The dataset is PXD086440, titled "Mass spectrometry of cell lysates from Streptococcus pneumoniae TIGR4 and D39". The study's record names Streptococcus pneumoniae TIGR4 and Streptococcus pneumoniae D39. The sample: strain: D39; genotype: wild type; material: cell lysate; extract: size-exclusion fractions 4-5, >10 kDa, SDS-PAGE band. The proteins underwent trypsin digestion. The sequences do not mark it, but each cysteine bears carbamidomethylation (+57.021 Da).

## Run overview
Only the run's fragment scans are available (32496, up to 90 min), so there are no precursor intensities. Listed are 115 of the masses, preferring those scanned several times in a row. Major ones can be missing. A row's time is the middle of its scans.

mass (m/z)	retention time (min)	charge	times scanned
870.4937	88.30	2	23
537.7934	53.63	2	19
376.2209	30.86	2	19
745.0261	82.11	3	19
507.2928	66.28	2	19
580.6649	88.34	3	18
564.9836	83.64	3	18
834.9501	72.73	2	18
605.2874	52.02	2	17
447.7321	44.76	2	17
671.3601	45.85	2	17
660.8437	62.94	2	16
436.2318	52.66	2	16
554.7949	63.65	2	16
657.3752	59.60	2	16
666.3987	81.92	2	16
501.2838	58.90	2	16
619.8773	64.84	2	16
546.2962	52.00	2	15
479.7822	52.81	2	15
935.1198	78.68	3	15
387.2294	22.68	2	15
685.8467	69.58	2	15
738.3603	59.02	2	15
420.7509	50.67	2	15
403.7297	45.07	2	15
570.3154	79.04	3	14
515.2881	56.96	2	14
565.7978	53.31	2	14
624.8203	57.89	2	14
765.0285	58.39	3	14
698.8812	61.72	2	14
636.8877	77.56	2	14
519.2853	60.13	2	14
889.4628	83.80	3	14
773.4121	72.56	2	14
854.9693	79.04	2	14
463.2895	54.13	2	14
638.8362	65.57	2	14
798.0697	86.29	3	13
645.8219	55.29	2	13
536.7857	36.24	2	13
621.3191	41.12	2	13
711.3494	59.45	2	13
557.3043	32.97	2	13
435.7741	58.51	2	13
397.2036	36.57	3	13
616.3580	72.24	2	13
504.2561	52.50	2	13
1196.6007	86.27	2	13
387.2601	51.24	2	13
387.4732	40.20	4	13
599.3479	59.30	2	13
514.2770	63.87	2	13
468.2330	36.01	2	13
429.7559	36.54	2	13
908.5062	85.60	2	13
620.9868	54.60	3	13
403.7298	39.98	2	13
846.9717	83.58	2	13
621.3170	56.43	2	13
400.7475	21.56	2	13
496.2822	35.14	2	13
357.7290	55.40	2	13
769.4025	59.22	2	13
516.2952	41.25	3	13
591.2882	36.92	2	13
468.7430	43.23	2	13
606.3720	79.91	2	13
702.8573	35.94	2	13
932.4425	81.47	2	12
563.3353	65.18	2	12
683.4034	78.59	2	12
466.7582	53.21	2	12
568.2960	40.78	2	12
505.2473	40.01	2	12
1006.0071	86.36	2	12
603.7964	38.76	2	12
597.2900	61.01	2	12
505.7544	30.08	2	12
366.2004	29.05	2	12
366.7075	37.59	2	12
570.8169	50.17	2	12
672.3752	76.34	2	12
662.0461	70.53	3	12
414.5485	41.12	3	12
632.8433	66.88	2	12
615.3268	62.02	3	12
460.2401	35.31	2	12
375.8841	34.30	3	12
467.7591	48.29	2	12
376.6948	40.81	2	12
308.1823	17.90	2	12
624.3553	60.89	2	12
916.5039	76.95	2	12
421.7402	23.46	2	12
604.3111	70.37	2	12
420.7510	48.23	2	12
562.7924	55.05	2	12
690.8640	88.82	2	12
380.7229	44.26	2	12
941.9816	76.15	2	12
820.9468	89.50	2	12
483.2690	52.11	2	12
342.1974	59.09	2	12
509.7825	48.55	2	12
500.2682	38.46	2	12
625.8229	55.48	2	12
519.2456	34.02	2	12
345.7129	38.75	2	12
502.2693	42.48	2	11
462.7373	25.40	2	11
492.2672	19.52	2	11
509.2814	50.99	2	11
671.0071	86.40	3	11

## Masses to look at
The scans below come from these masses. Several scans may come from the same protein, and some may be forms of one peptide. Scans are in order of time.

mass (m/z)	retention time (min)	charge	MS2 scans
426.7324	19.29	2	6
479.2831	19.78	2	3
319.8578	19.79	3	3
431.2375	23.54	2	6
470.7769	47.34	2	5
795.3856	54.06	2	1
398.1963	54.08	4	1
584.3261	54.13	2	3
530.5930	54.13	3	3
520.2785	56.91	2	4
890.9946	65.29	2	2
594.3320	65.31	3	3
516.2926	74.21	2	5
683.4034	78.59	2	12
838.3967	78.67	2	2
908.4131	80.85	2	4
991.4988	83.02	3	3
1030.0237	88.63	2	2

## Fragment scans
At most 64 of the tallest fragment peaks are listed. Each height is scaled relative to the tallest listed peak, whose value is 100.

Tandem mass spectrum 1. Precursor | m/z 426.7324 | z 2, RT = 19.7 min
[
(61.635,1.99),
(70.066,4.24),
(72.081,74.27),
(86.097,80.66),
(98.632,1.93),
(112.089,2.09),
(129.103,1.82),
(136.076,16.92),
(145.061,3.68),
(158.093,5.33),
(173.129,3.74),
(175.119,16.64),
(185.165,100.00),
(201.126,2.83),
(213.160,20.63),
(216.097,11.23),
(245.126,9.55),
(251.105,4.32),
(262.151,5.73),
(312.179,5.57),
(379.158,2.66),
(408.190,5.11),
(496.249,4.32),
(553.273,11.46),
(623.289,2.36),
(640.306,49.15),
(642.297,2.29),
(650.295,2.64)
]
Rank 1: VLSGAYSR
Probability: 99%
Protein: Endopeptidase O (pepO, A0A0H2ZQ35)
Peak identities: 185.17 [a(2)], 86.10 [L/I immonium], 72.08 [V immonium], 640.31 [y(6)], 213.16 [b(2)], 136.08 [Y immonium], 175.12 [y(1)], 553.27 [y(5)], 216.10 [internal-SGA], 245.13 [y(2)-NH3], 262.15 [y(2)], 158.09 [y(1)-NH3], 408.19 [y(3)-NH3], 251.11 [internal-YS], 496.25 [y(4)], 145.06 [internal-SG], 379.16 [internal-SGAY]

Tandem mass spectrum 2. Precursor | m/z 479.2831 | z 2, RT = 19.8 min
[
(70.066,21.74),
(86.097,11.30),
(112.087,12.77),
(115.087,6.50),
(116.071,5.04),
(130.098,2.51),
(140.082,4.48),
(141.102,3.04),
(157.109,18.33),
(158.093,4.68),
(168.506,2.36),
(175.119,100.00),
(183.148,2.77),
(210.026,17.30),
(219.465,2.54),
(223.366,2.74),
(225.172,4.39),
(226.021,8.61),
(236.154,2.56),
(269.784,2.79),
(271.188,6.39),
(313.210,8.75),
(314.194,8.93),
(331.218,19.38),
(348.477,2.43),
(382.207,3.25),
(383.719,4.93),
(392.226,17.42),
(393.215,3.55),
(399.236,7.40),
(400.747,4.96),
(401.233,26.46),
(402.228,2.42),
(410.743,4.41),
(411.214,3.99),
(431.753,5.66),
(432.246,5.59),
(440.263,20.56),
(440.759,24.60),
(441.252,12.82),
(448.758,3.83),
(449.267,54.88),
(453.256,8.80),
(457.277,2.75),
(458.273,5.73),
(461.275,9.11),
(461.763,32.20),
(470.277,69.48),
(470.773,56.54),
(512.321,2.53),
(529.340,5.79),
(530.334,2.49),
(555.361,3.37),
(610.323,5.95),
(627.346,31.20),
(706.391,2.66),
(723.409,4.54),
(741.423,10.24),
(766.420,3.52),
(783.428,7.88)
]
Rank 1: RLELDRR
Probability: 95%
Protein: Endopeptidase O (pepO, A0A0H2ZQ35)
Peak identities: 175.12 [y(1)], 470.28 [precursor-H2O++], 470.77 [precursor-NH3++], 627.35 [b(5)], 401.23 [y(6)++], 331.22 [y(2)], 157.11 [y(1)-H2O], 392.23 [b(6)++], 112.09 [R-NH3 immonium], 86.10 [L/I immonium], 314.19 [y(2)-NH3], 313.21 [y(2)-H2O], 399.24 [b(3)], 610.32 [b(5)-NH3], 383.72 [b(6)-NH3++], 158.09 [y(1)-NH3], 766.42 [b(6)-NH3], 382.21 [b(3)-NH3], 512.32 [b(4)]

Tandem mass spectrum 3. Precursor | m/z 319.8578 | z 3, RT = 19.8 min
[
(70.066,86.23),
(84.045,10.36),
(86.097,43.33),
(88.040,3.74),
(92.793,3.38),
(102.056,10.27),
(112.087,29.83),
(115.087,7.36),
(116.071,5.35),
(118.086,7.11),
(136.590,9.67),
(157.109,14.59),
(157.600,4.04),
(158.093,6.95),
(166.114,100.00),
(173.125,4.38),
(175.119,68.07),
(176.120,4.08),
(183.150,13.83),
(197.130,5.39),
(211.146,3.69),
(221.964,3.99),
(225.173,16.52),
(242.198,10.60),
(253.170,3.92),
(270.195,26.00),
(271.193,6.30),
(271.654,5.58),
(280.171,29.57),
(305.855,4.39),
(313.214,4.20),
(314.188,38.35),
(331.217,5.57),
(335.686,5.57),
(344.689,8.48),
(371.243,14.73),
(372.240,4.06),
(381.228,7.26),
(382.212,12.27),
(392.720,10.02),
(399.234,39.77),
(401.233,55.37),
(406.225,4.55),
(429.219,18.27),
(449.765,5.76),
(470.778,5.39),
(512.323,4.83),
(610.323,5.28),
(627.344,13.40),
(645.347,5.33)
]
Same neutral mass as scan 2, in a different charge state and at about the same time. The peaks in common include scan 2's b(3), b(4), b(5), y(1), y(2) and y(6)++.
Rank 1: RLELDRR
Probability: 99%
Protein: Endopeptidase O (pepO, A0A0H2ZQ35)
Peak identities: 166.11 [y(2)++], 175.12 [y(1)], 401.23 [y(6)++], 86.10 [L/I immonium], 399.23 [b(3)], 314.19 [precursor-NH3+++], 112.09 [R-NH3 immonium], 280.17 [y(4)++], 270.20 [b(2)], 429.22 [y(3)-NH3], 371.24 [a(3)], 157.11 [y(1)-H2O], 627.34 [b(5)], 382.21 [b(3)-NH3], 242.20 [a(2)], 84.05 [E-H2O immonium], 102.06 [E immonium], 392.72 [y(6)-NH3++], 344.69 [y(5)++], 381.23 [b(3)-H2O], 158.09 [y(1)-NH3], 271.65 [y(4)-NH3++], 335.69 [y(5)-H2O++], 331.22 [y(2)], 610.32 [b(5)-NH3], 512.32 [b(4)], 157.60 [y(2)-NH3++], 253.17 [b(2)-NH3], 88.04 [D immonium]

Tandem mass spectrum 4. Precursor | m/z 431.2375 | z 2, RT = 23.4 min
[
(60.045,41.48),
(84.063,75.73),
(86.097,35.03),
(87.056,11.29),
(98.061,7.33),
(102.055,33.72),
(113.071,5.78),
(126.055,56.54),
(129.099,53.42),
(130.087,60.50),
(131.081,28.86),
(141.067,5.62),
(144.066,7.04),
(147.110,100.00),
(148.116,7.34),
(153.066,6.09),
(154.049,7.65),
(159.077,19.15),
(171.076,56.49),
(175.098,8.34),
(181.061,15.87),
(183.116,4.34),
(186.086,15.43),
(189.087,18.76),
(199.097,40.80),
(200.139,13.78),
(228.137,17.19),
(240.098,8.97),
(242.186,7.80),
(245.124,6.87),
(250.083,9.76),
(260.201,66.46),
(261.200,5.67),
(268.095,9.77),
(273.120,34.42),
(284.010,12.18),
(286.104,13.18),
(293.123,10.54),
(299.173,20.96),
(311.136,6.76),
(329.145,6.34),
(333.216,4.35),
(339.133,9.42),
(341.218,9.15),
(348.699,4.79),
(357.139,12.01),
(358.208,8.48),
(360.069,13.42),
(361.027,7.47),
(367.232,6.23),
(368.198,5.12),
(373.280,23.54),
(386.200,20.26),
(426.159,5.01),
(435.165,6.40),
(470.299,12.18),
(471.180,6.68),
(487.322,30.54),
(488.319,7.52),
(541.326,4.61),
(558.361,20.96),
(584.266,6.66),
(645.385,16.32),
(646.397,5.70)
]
Rank 1: ESSANLLK
Probability: 99%
Protein: Endopeptidase O (pepO, A0A0H2ZQ35)
Peak identities: 147.11 [y(1)], 260.20 [y(2)], 130.09 [y(1)-NH3], 60.05 [S immonium], 86.10 [L/I immonium], 273.12 [internal-SAN], 102.06 [a(1)], 487.32 [y(4)], 373.28 [y(3)], 558.36 [y(5)], 386.20 [internal-SANL], 189.09 [a(2)], 645.39 [y(6)], 286.10 [b(3)-H2O], 470.30 [y(4)-NH3], 357.14 [b(4)-H2O], 87.06 [N immonium], 341.22 [internal-NLL], 358.21 [y(7)-NH3++], 242.19 [y(2)-H2O], 471.18 [b(5)-H2O], 584.27 [b(6)-H2O], 541.33 [y(5)-NH3]

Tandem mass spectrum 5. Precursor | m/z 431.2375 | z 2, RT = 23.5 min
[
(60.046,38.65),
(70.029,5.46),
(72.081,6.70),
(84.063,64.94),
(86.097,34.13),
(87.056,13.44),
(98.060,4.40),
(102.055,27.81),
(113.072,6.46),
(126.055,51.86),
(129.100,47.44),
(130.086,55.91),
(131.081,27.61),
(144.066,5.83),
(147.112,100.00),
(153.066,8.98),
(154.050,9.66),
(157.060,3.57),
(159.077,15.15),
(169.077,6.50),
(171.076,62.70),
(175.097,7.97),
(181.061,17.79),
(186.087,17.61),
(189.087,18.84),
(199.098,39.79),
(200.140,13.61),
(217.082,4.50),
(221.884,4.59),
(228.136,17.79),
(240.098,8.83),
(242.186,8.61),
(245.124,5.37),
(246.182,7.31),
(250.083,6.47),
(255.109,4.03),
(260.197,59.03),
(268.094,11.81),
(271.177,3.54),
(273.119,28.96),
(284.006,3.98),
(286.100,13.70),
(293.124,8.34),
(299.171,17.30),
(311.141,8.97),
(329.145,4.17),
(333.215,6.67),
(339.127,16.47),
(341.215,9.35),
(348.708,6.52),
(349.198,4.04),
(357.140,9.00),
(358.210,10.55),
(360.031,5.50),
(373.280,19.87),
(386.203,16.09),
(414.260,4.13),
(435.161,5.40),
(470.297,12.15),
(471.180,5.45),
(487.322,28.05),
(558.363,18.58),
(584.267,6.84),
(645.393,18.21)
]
The same precursor as scan 4 and at about the same time. Recurring here: scan 4's y(1), y(2), y(3), y(4), y(5) and y(6).
Rank 1: ESSANLLK
Probability: 99%
Protein: Endopeptidase O (pepO, A0A0H2ZQ35)
Peak identities: 147.11 [y(1)], 260.20 [y(2)], 130.09 [y(1)-NH3], 60.05 [S immonium], 86.10 [L/I immonium], 273.12 [internal-SAN], 487.32 [y(4)], 102.06 [a(1)], 373.28 [y(3)], 189.09 [a(2)], 558.36 [y(5)], 645.39 [y(6)], 299.17 [internal-ANL], 386.20 [internal-SANL], 286.10 [b(3)-H2O], 87.06 [N immonium], 470.30 [y(4)-NH3], 341.22 [internal-NLL], 357.14 [b(4)-H2O], 242.19 [y(2)-H2O], 584.27 [b(6)-H2O], 471.18 [b(5)-H2O], 217.08 [b(2)], 255.11 [internal-SAN-H2O]

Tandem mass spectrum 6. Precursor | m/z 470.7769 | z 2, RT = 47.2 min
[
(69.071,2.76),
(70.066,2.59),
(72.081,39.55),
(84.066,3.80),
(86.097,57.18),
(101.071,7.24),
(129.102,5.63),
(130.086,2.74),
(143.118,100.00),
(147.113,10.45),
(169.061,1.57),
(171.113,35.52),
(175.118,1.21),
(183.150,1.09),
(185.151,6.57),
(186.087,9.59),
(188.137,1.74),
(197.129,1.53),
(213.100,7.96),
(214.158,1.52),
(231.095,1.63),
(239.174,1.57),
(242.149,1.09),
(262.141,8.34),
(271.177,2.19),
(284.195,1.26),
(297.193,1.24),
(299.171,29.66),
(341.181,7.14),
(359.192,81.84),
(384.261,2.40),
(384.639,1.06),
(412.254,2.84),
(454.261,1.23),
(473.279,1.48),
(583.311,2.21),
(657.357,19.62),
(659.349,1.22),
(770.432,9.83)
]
Rank 1: AVIGQLPDK
Probability: 99%
Protein: Endopeptidase O (pepO, A0A0H2ZQ35)
Peak identities: 143.12 [a(2)], 359.19 [y(3)], 86.10 [L/I immonium], 72.08 [V immonium], 171.11 [b(2)], 299.17 [internal-IGQ], 657.36 [y(6)], 147.11 [y(1)], 770.43 [y(7)], 186.09 [internal-GQ], 262.14 [y(2)], 101.07 [Q immonium], 341.18 [y(3)-H2O], 129.10 [y(1)-H2O], 412.25 [internal-IGQL], 130.09 [y(1)-NH3], 70.07 [P immonium], 583.31 [y(5)-NH3], 284.20 [b(3)], 454.26 [y(4)-H2O], 242.15 [internal-QL]

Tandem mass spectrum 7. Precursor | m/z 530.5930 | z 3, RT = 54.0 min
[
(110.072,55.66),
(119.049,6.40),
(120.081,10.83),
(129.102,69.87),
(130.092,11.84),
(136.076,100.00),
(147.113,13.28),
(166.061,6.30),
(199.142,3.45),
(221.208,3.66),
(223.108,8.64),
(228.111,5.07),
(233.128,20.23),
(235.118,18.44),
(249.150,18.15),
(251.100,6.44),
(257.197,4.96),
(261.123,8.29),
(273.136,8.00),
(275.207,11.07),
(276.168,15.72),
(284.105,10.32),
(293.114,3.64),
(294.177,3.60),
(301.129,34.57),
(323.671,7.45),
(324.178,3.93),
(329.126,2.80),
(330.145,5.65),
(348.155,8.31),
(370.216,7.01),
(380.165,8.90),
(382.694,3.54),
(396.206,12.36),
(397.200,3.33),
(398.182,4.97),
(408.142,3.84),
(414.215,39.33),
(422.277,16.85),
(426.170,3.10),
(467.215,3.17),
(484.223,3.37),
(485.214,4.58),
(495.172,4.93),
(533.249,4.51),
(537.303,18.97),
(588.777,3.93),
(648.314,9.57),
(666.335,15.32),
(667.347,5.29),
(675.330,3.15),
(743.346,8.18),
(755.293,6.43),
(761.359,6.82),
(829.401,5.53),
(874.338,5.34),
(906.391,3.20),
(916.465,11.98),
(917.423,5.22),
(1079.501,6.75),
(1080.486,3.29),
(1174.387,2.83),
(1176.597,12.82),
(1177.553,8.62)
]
Rank 1: LYHPYSYEDFKK
Probability: 99%
Protein: Endopeptidase O (pepO, A0A0H2ZQ35)
Peak identities: 136.08 [Y immonium], 129.10 [y(1)-H2O], 110.07 [H immonium], 414.22 [b(3)], 301.13 [internal-YH], 233.13 [internal-PY-CO], 537.30 [y(4)], 235.12 [internal-HP], 422.28 [y(3)], 276.17 [internal-FK], 666.34 [y(5)], 147.11 [y(1)], 396.21 [b(3)-H2O], 275.21 [y(2)], 120.08 [F immonium], 648.31 [y(10)-H2O++], 223.11 [internal-YS-CO], 348.16 [internal-PYS], 261.12 [internal-PY], 743.35 [b(6)-H2O], 273.14 [internal-YH-CO], 761.36 [b(6)], 1079.50 [y(8)], 251.10 [internal-YS], 330.15 [internal-PYS-H2O], 829.40 [y(6)], 398.18 [internal-YHP], 257.20 [y(2)-H2O], 495.17 [internal-SYED], 485.21 [internal-HPYS], 588.78 [y(9)++], 408.14 [internal-YED], 293.11 [internal-YE]

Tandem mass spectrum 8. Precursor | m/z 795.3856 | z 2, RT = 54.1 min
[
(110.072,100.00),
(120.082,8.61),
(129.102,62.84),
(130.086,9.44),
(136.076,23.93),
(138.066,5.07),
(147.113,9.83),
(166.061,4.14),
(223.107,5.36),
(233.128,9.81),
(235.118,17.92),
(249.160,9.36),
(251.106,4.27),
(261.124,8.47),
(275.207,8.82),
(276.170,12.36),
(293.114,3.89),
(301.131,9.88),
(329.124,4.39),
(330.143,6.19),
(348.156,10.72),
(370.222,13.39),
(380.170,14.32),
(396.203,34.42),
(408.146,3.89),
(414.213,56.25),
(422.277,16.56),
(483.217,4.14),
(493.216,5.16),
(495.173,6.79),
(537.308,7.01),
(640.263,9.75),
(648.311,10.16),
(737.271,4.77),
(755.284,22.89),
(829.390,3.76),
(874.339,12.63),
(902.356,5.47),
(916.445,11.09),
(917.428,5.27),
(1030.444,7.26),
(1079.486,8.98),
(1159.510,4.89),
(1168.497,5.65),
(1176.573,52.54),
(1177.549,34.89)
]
Same neutral mass as scan 7, in a different charge state and at about the same time. The peaks in common include that scan's b(3), y(1), y(2), y(3), y(4) and y(8).
Rank 1: LYHPYSYEDFKK
Probability: 99%
Protein: Endopeptidase O (pepO, A0A0H2ZQ35)
Peak identities: 110.07 [H immonium], 129.10 [y(1)-H2O], 414.21 [b(3)], 1176.57 [y(9)], 396.20 [b(3)-H2O], 136.08 [Y immonium], 235.12 [internal-HP], 422.28 [y(3)], 276.17 [internal-FK], 916.45 [y(7)], 348.16 [internal-PYS], 648.31 [y(10)-H2O++], 301.13 [internal-YH], 147.11 [y(1)], 233.13 [internal-PY-CO], 640.26 [internal-PYSYE], 130.09 [y(1)-NH3], 249.16 [a(2)], 1079.49 [y(8)], 275.21 [y(2)], 120.08 [F immonium], 261.12 [internal-PY], 537.31 [y(4)], 495.17 [internal-SYED], 330.14 [internal-PYS-H2O], 1168.50 [b(9)], 1159.51 [y(9)-NH3], 293.11 [internal-YE]

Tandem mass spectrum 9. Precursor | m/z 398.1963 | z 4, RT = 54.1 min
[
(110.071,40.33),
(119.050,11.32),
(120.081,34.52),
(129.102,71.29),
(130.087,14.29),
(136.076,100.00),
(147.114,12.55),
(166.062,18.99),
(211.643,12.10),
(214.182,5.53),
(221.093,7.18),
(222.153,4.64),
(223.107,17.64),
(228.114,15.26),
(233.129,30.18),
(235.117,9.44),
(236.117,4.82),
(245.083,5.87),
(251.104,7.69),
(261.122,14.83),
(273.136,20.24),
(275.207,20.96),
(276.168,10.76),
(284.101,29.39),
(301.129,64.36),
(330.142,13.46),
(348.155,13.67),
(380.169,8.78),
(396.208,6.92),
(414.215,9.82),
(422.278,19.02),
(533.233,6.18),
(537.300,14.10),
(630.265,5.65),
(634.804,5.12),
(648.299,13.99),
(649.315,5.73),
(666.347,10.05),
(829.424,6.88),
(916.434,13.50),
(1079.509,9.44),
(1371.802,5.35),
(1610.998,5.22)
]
Same neutral mass as scan 8, in a different charge state and at about the same time. The peaks in common include that scan's b(3), y(1), y(2), y(3), y(4), y(7) and y(8).
Rank 1: LYHPYSYEDFKK
Probability: 99%
Protein: Endopeptidase O (pepO, A0A0H2ZQ35)
Peak identities: 136.08 [Y immonium], 129.10 [y(1)-H2O], 301.13 [internal-YH], 110.07 [H immonium], 120.08 [F immonium], 233.13 [internal-PY-CO], 275.21 [y(2)], 273.14 [internal-YH-CO], 422.28 [y(3)], 223.11 [internal-YS-CO], 261.12 [internal-PY], 130.09 [y(1)-NH3], 537.30 [y(4)], 648.30 [y(10)-H2O++], 348.16 [internal-PYS], 916.43 [y(7)], 147.11 [y(1)], 211.64 [y(3)++], 666.35 [y(5)], 414.22 [b(3)], 1079.51 [y(8)], 251.10 [internal-YS], 396.21 [b(3)-H2O], 829.42 [y(6)], 649.32 [y(5)-NH3]

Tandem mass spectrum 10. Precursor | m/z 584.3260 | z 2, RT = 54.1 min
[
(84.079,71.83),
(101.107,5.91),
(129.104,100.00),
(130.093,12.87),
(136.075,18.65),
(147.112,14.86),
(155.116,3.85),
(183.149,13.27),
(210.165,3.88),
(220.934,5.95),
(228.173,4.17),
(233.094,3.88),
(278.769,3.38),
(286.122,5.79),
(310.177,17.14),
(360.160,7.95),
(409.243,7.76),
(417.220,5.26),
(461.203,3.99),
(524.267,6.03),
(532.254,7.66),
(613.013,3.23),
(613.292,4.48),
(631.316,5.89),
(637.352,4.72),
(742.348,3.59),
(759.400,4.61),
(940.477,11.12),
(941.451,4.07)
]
Rank 1: KVATMIDVYK
Probability: 99%
Protein: Endopeptidase O (pepO, A0A0H2ZQ35)
Peak identities: 84.08 [K-NH3 immonium], 136.08 [Y immonium], 310.18 [y(2)], 147.11 [y(1)], 940.48 [y(8)], 409.24 [y(3)], 524.27 [y(4)], 101.11 [a(1)], 637.35 [y(5)], 759.40 [b(7)], 228.17 [b(2)], 461.20 [internal-TMID]

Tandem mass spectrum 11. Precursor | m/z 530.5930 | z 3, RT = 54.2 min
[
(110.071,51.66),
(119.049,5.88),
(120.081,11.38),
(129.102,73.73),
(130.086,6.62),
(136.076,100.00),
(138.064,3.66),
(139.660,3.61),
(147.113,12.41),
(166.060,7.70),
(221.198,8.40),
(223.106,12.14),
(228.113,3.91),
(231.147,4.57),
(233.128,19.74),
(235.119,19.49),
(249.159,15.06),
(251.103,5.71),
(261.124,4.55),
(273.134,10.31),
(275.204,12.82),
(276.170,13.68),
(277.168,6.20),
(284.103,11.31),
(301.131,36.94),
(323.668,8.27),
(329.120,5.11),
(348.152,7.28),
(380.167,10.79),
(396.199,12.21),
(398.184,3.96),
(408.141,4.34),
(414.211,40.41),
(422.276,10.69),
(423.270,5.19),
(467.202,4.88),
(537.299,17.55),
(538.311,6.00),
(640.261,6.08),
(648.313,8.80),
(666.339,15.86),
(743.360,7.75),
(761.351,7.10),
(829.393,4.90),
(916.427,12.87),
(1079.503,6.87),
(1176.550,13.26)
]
Same precursor as scan 7 and at about the same time. The peaks in common include scan 7's b(6), y(1), y(2), y(3), y(4), y(5), y(6) and y(8).
Rank 1: LYHPYSYEDFKK
Probability: 99%
Protein: Endopeptidase O (pepO, A0A0H2ZQ35)
Peak identities: 136.08 [Y immonium], 129.10 [y(1)-H2O], 110.07 [H immonium], 414.21 [b(3)], 233.13 [internal-PY-CO], 235.12 [internal-HP], 537.30 [y(4)], 666.34 [y(5)], 249.16 [a(2)], 276.17 [internal-FK], 1176.55 [y(9)], 916.43 [y(7)], 275.20 [y(2)], 147.11 [y(1)], 396.20 [b(3)-H2O], 223.11 [internal-YS-CO], 120.08 [F immonium], 422.28 [y(3)], 648.31 [y(10)-H2O++], 743.36 [b(6)-H2O], 348.15 [internal-PYS], 761.35 [b(6)], 1079.50 [y(8)], 130.09 [y(1)-NH3], 640.26 [internal-PYSYE], 251.10 [internal-YS], 829.39 [y(6)], 261.12 [internal-PY]

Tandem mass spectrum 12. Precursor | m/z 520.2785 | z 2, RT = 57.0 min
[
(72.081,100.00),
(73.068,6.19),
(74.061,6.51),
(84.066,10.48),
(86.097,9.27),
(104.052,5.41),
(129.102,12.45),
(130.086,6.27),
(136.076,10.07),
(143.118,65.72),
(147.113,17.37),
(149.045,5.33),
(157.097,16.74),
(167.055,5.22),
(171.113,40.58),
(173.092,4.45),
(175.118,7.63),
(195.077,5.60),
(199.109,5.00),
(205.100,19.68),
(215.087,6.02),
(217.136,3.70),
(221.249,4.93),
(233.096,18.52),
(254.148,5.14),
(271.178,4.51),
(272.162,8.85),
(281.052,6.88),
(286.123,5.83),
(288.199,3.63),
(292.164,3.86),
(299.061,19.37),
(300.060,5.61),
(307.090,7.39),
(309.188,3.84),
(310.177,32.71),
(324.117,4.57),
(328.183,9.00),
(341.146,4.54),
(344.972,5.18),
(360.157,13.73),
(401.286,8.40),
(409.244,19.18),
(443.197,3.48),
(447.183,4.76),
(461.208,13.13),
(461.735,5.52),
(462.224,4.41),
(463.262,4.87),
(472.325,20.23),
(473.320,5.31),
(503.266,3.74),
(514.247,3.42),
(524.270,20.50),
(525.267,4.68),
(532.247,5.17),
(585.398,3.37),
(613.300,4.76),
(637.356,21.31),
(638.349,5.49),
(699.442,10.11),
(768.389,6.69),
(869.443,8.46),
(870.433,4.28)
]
Relative to scan 10, the neutral mass is about 128.10 Da lighter. Shared peaks include scan 10's y(1), y(2), y(3), y(4) and y(5).
Rank 1: VATMIDVYK
Probability: 99%
Protein: Endopeptidase O (pepO, A0A0H2ZQ35)
Peak identities: 72.08 [V immonium], 143.12 [a(2)], 171.11 [b(2)], 310.18 [y(2)], 637.36 [y(5)], 524.27 [y(4)], 205.10 [internal-TM-CO], 409.24 [y(3)], 233.10 [internal-TM], 147.11 [y(1)], 360.16 [internal-MID], 461.21 [internal-TMID], 129.10 [y(1)-H2O], 136.08 [Y immonium], 86.10 [L/I immonium], 272.16 [b(3)], 869.44 [y(7)], 768.39 [y(6)], 74.06 [T immonium], 130.09 [y(1)-NH3], 461.74 [y(8)-H2O++], 104.05 [M immonium], 254.15 [b(3)-H2O], 613.30 [b(6)-H2O], 173.09 [internal-AT], 292.16 [y(2)-H2O]

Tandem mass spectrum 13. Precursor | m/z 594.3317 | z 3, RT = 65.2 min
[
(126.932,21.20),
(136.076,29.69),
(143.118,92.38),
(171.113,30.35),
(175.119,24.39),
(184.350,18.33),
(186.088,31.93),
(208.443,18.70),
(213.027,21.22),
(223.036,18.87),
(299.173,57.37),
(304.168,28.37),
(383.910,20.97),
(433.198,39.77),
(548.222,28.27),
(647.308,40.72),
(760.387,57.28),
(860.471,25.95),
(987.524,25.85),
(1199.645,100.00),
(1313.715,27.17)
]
Rank 1: AVIGQLPDKVIVDEER
Probability: 99%
Protein: Endopeptidase O (pepO, A0A0H2ZQ35)
Peak identities: 1199.65 [y(10)], 143.12 [a(2)], 299.17 [internal-IGQ], 760.39 [y(6)], 647.31 [y(5)], 433.20 [y(3)], 186.09 [internal-GQ], 171.11 [b(2)], 304.17 [y(2)], 548.22 [y(4)], 175.12 [y(1)]

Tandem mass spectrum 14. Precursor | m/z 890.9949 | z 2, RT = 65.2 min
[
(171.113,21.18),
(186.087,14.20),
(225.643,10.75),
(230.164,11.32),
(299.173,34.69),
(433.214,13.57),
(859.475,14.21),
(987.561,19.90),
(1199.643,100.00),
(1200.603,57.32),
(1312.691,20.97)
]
Compared with scan 6, this peptide measures about 840.44 Da heavier. The peaks in common include scan 6's b(2). Moved by the same mass: that scan's y(1) to 987.56 (y(8) here), y(3) to 1199.64 (y(10) here).
Rank 1: AVIGQLPDKVIVDEER
Probability: 90%
Protein: Endopeptidase O (pepO, A0A0H2ZQ35)
Peak identities: 1199.64 [y(10)], 299.17 [internal-IGQ], 171.11 [b(2)], 1312.69 [y(11)], 987.56 [y(8)], 186.09 [internal-GQ]

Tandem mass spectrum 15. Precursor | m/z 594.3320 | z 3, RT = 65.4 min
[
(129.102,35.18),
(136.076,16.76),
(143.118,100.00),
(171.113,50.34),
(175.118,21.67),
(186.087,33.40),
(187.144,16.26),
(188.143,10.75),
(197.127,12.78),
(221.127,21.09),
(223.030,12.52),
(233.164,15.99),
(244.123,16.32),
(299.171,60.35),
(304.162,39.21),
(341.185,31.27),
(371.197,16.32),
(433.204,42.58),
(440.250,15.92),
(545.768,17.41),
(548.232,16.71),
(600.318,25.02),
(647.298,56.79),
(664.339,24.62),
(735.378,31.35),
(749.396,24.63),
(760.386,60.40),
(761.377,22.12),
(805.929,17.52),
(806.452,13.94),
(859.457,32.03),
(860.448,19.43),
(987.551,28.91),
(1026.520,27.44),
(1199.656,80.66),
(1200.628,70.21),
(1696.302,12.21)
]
The same precursor as scan 13 and at about the same time. The peaks in common include scan 13's b(2), y(1), y(2), y(3), y(4), y(5) and y(6).
Rank 1: AVIGQLPDKVIVDEER
Probability: 99%
Protein: Endopeptidase O (pepO, A0A0H2ZQ35)
Peak identities: 143.12 [a(2)], 760.39 [y(6)], 299.17 [internal-IGQ], 647.30 [y(5)], 171.11 [b(2)], 433.20 [y(3)], 304.16 [y(2)], 186.09 [internal-GQ], 859.46 [y(7)], 341.19 [internal-PDK], 987.55 [y(8)], 600.32 [y(10)++], 749.40 [y(13)++], 175.12 [y(1)], 805.93 [y(14)++], 548.23 [y(4)], 440.25 [internal-PDKV]

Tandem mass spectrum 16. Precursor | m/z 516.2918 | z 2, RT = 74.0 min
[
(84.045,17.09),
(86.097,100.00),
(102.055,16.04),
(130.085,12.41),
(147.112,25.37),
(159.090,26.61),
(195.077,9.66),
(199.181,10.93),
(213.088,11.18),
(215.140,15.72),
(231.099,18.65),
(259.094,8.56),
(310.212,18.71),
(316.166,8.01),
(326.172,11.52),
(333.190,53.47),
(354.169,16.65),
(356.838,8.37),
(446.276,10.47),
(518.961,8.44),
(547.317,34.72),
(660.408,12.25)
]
Rank 1: EELLTLWK
Probability: 99%
Protein: Endopeptidase O (pepO, A0A0H2ZQ35)
Peak identities: 86.10 [L/I immonium], 333.19 [y(2)], 547.32 [y(4)], 159.09 [W immonium], 147.11 [y(1)], 231.10 [a(2)], 84.05 [E-H2O immonium], 354.17 [b(3)-H2O], 102.06 [a(1)], 215.14 [internal-LT], 130.09 [y(1)-NH3], 660.41 [y(5)], 446.28 [y(3)], 259.09 [b(2)], 316.17 [y(2)-NH3]

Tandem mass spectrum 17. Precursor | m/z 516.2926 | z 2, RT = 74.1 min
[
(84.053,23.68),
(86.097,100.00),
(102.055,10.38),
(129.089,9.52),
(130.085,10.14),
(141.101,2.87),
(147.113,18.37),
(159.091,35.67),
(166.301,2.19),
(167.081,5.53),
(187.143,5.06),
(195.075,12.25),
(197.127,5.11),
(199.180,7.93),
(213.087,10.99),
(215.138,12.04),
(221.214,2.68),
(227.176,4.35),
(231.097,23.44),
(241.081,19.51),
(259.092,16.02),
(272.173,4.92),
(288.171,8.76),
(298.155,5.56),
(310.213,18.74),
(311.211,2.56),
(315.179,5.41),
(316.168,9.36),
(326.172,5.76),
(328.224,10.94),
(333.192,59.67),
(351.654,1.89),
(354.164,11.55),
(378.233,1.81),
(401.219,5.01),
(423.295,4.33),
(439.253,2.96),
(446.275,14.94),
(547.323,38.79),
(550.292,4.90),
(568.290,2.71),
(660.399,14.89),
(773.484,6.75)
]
Same precursor as scan 16 and at about the same time. Recurring here: scan 16's b(2), y(1), y(2), y(3) and y(4).
Rank 1: EELLTLWK
Probability: 99%
Protein: Endopeptidase O (pepO, A0A0H2ZQ35)
Peak identities: 86.10 [L/I immonium], 333.19 [y(2)], 547.32 [y(4)], 159.09 [W immonium], 231.10 [a(2)], 241.08 [b(2)-H2O], 310.21 [internal-LLT-H2O], 147.11 [y(1)], 259.09 [b(2)], 446.28 [y(3)], 215.14 [internal-LT], 354.16 [b(3)-H2O], 328.22 [internal-LLT], 102.06 [a(1)], 130.09 [y(1)-NH3], 316.17 [y(2)-NH3], 199.18 [internal-LL-CO], 773.48 [y(6)], 315.18 [y(2)-H2O], 197.13 [internal-LT-H2O], 187.14 [internal-LT-CO], 401.22 [internal-TLW], 227.18 [internal-LL], 568.29 [b(5)-H2O]

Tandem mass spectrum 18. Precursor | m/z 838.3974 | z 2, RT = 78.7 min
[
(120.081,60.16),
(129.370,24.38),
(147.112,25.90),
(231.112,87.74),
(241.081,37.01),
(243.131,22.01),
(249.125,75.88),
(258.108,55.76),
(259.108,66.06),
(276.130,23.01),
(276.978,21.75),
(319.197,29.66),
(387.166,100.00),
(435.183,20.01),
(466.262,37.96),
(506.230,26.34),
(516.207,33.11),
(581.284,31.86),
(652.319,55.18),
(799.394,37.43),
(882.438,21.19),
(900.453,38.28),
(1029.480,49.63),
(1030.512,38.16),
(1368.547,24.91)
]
Rank 1: EFQELETFADFTAK
Probability: 99%
Protein: Endopeptidase O (pepO, A0A0H2ZQ35)
Peak identities: 387.17 [b(3)-H2O], 249.13 [a(2)], 259.11 [b(2)-H2O], 120.08 [F immonium], 258.11 [internal-QE], 652.32 [y(6)], 1029.48 [y(9)], 900.45 [y(8)], 466.26 [y(4)], 799.39 [y(7)], 516.21 [b(4)-H2O], 581.28 [y(5)], 319.20 [y(3)], 506.23 [y(9)-H2O++], 147.11 [y(1)], 276.13 [internal-FQ], 243.13 [internal-EL], 882.44 [y(8)-H2O], 435.18 [internal-TFAD]

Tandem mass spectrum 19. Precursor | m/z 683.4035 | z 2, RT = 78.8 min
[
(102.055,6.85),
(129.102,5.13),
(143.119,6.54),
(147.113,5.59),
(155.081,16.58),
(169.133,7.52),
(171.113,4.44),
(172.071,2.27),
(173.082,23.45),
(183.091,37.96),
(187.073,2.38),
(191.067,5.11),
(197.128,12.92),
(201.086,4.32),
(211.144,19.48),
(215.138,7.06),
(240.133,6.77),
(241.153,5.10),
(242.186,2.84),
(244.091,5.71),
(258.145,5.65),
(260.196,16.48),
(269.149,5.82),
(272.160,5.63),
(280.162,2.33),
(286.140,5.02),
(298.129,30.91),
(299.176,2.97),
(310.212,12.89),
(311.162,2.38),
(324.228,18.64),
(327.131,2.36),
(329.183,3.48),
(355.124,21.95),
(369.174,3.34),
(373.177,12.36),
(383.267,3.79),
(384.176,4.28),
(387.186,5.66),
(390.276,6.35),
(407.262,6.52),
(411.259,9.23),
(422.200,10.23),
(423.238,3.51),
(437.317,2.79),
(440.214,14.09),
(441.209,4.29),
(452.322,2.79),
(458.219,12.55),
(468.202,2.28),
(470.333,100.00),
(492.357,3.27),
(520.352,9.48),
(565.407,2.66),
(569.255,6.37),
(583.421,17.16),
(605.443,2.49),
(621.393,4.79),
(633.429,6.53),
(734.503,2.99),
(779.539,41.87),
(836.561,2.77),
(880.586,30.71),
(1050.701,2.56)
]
Rank 1: EADGITPVLPLLK
Probability: 99%
Protein: Endopeptidase O (pepO, A0A0H2ZQ35)
Peak identities: 470.33 [y(4)], 779.54 [y(7)], 880.59 [y(8)], 355.12 [b(4)-H2O], 324.23 [internal-LPL], 583.42 [y(5)], 260.20 [y(2)], 310.21 [internal-PVL], 520.35 [internal-PVLPL], 411.26 [internal-ITPV], 102.06 [a(1)], 633.43 [internal-PVLPLL], 569.26 [b(6)-H2O], 390.28 [y(7)++], 244.09 [internal-ADG], 387.19 [internal-DGIT], 272.16 [internal-GIT], 147.11 [y(1)], 129.10 [y(1)-H2O], 286.14 [internal-DGI], 201.09 [b(2)], 242.19 [y(2)-H2O], 452.32 [y(4)-H2O], 1050.70 [y(10)], 468.20 [b(5)-H2O]

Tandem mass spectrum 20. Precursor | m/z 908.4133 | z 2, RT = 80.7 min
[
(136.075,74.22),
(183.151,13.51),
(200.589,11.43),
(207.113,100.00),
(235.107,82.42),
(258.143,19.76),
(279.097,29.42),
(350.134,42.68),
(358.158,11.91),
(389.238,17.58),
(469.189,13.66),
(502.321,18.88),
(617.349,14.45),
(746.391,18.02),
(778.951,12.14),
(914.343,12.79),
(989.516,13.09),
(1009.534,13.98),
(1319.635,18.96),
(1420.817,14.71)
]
Rank 1: AYDFSDEEIEDLLEK
Probability: 99%
Protein: Endopeptidase O (pepO, A0A0H2ZQ35)
Peak identities: 207.11 [a(2)], 235.11 [b(2)], 136.08 [Y immonium], 350.13 [b(3)], 279.10 [internal-YD], 258.14 [y(2)-H2O], 502.32 [y(4)], 746.39 [y(6)], 389.24 [y(3)], 617.35 [y(5)], 358.16 [internal-IED]

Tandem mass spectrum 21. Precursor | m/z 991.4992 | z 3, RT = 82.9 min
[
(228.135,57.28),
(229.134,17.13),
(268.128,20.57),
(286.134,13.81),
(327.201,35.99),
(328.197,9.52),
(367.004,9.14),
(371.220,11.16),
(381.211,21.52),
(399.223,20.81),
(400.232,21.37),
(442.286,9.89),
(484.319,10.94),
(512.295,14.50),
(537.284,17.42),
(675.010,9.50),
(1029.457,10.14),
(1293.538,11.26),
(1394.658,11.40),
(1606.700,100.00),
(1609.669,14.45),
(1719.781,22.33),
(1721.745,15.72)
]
Rank 1: INVLWASAPSTILPDTTYYAEEHPQR
Probability: 90%
Protein: Endopeptidase O (pepO, A0A0H2ZQ35)
Peak identities: 1606.70 [y(13)], 228.14 [b(2)], 327.20 [b(3)], 1719.78 [y(14)], 400.23 [y(3)], 399.22 [internal-PSTI], 537.28 [y(4)], 1394.66 [y(11)], 1029.46 [y(8)]

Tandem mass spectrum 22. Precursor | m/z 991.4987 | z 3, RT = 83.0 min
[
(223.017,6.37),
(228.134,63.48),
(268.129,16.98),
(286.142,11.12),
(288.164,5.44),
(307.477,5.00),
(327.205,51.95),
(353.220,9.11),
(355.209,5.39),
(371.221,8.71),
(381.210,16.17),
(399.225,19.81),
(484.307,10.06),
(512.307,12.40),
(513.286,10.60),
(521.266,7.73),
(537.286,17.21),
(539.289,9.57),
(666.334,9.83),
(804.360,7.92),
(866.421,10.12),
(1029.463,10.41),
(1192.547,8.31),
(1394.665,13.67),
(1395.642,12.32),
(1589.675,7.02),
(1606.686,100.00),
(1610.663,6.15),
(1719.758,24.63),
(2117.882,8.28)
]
The same precursor as scan 21 and at about the same time. Shared peaks include that scan's b(2), b(3), y(4), y(8) and y(13).
Rank 1: INVLWASAPSTILPDTTYYAEEHPQR
Probability: 90%
Protein: Endopeptidase O (pepO, A0A0H2ZQ35)
Peak identities: 1606.69 [y(13)], 228.13 [b(2)], 327.21 [b(3)], 399.23 [internal-PSTI], 537.29 [y(4)], 268.13 [internal-PST-H2O], 512.31 [internal-PSTIL], 286.14 [internal-PST], 513.29 [internal-NVLW], 1029.46 [y(8)], 866.42 [y(7)], 666.33 [y(5)], 1192.55 [y(9)], 1589.68 [y(13)-NH3]

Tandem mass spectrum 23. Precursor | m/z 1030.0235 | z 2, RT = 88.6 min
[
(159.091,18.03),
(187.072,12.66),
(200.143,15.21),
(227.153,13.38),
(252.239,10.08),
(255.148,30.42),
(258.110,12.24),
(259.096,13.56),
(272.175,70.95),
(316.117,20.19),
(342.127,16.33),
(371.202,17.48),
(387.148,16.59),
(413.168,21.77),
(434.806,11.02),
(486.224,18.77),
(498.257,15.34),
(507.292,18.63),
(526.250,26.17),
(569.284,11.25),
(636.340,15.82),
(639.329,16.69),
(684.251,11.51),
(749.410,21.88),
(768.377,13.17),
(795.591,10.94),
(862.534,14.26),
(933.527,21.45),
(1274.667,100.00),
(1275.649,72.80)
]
Rank 1: WLAGEEVPEDAILENFVK
Probability: 90%
Protein: Endopeptidase O (pepO, A0A0H2ZQ35)
Peak identities: 1274.67 [y(11)], 272.18 [a(2)], 526.25 [internal-PEDAI], 749.41 [y(6)], 933.53 [y(8)], 507.29 [y(4)], 159.09 [W immonium], 371.20 [b(3)], 639.33 [internal-PEDAIL], 387.15 [internal-AGEE], 342.13 [internal-PED], 636.34 [y(5)]

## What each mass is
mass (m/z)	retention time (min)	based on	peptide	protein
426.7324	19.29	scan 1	VLSGAYSR	pepO
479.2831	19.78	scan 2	RLELDRR	pepO
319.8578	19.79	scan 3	RLELDRR	pepO
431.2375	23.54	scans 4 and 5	ESSANLLK	pepO
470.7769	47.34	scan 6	AVIGQLPDK	pepO
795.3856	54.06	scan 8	LYHPYSYEDFKK	pepO
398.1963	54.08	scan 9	LYHPYSYEDFKK	pepO
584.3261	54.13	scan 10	KVATMIDVYK	pepO
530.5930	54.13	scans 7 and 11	LYHPYSYEDFKK	pepO
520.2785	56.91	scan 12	VATMIDVYK	pepO
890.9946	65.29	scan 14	AVIGQLPDKVIVDEER	pepO
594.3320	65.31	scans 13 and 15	AVIGQLPDKVIVDEER	pepO
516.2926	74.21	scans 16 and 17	EELLTLWK	pepO
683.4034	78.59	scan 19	EADGITPVLPLLK	pepO
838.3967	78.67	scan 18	EFQELETFADFTAK	pepO
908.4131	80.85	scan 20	AYDFSDEEIEDLLEK	pepO
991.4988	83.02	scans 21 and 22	INVLWASAPSTILPDTTYYAEEHPQR	pepO
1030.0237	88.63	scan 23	WLAGEEVPEDAILENFVK	pepO

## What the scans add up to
- Scans 1, 2, 3, 4, 5, 6, 7, 8, 9, 10, 11, 12, 13, 14, 15, 16, 17, 18, 19, 20, 21, 22 and 23: 14 peptides of Endopeptidase O (pepO, A0A0H2ZQ35). These scans cover residues 50-67, 79-105, 131-194, 211-222, 235-250, 289-296 and 343-352 of its 630 residues.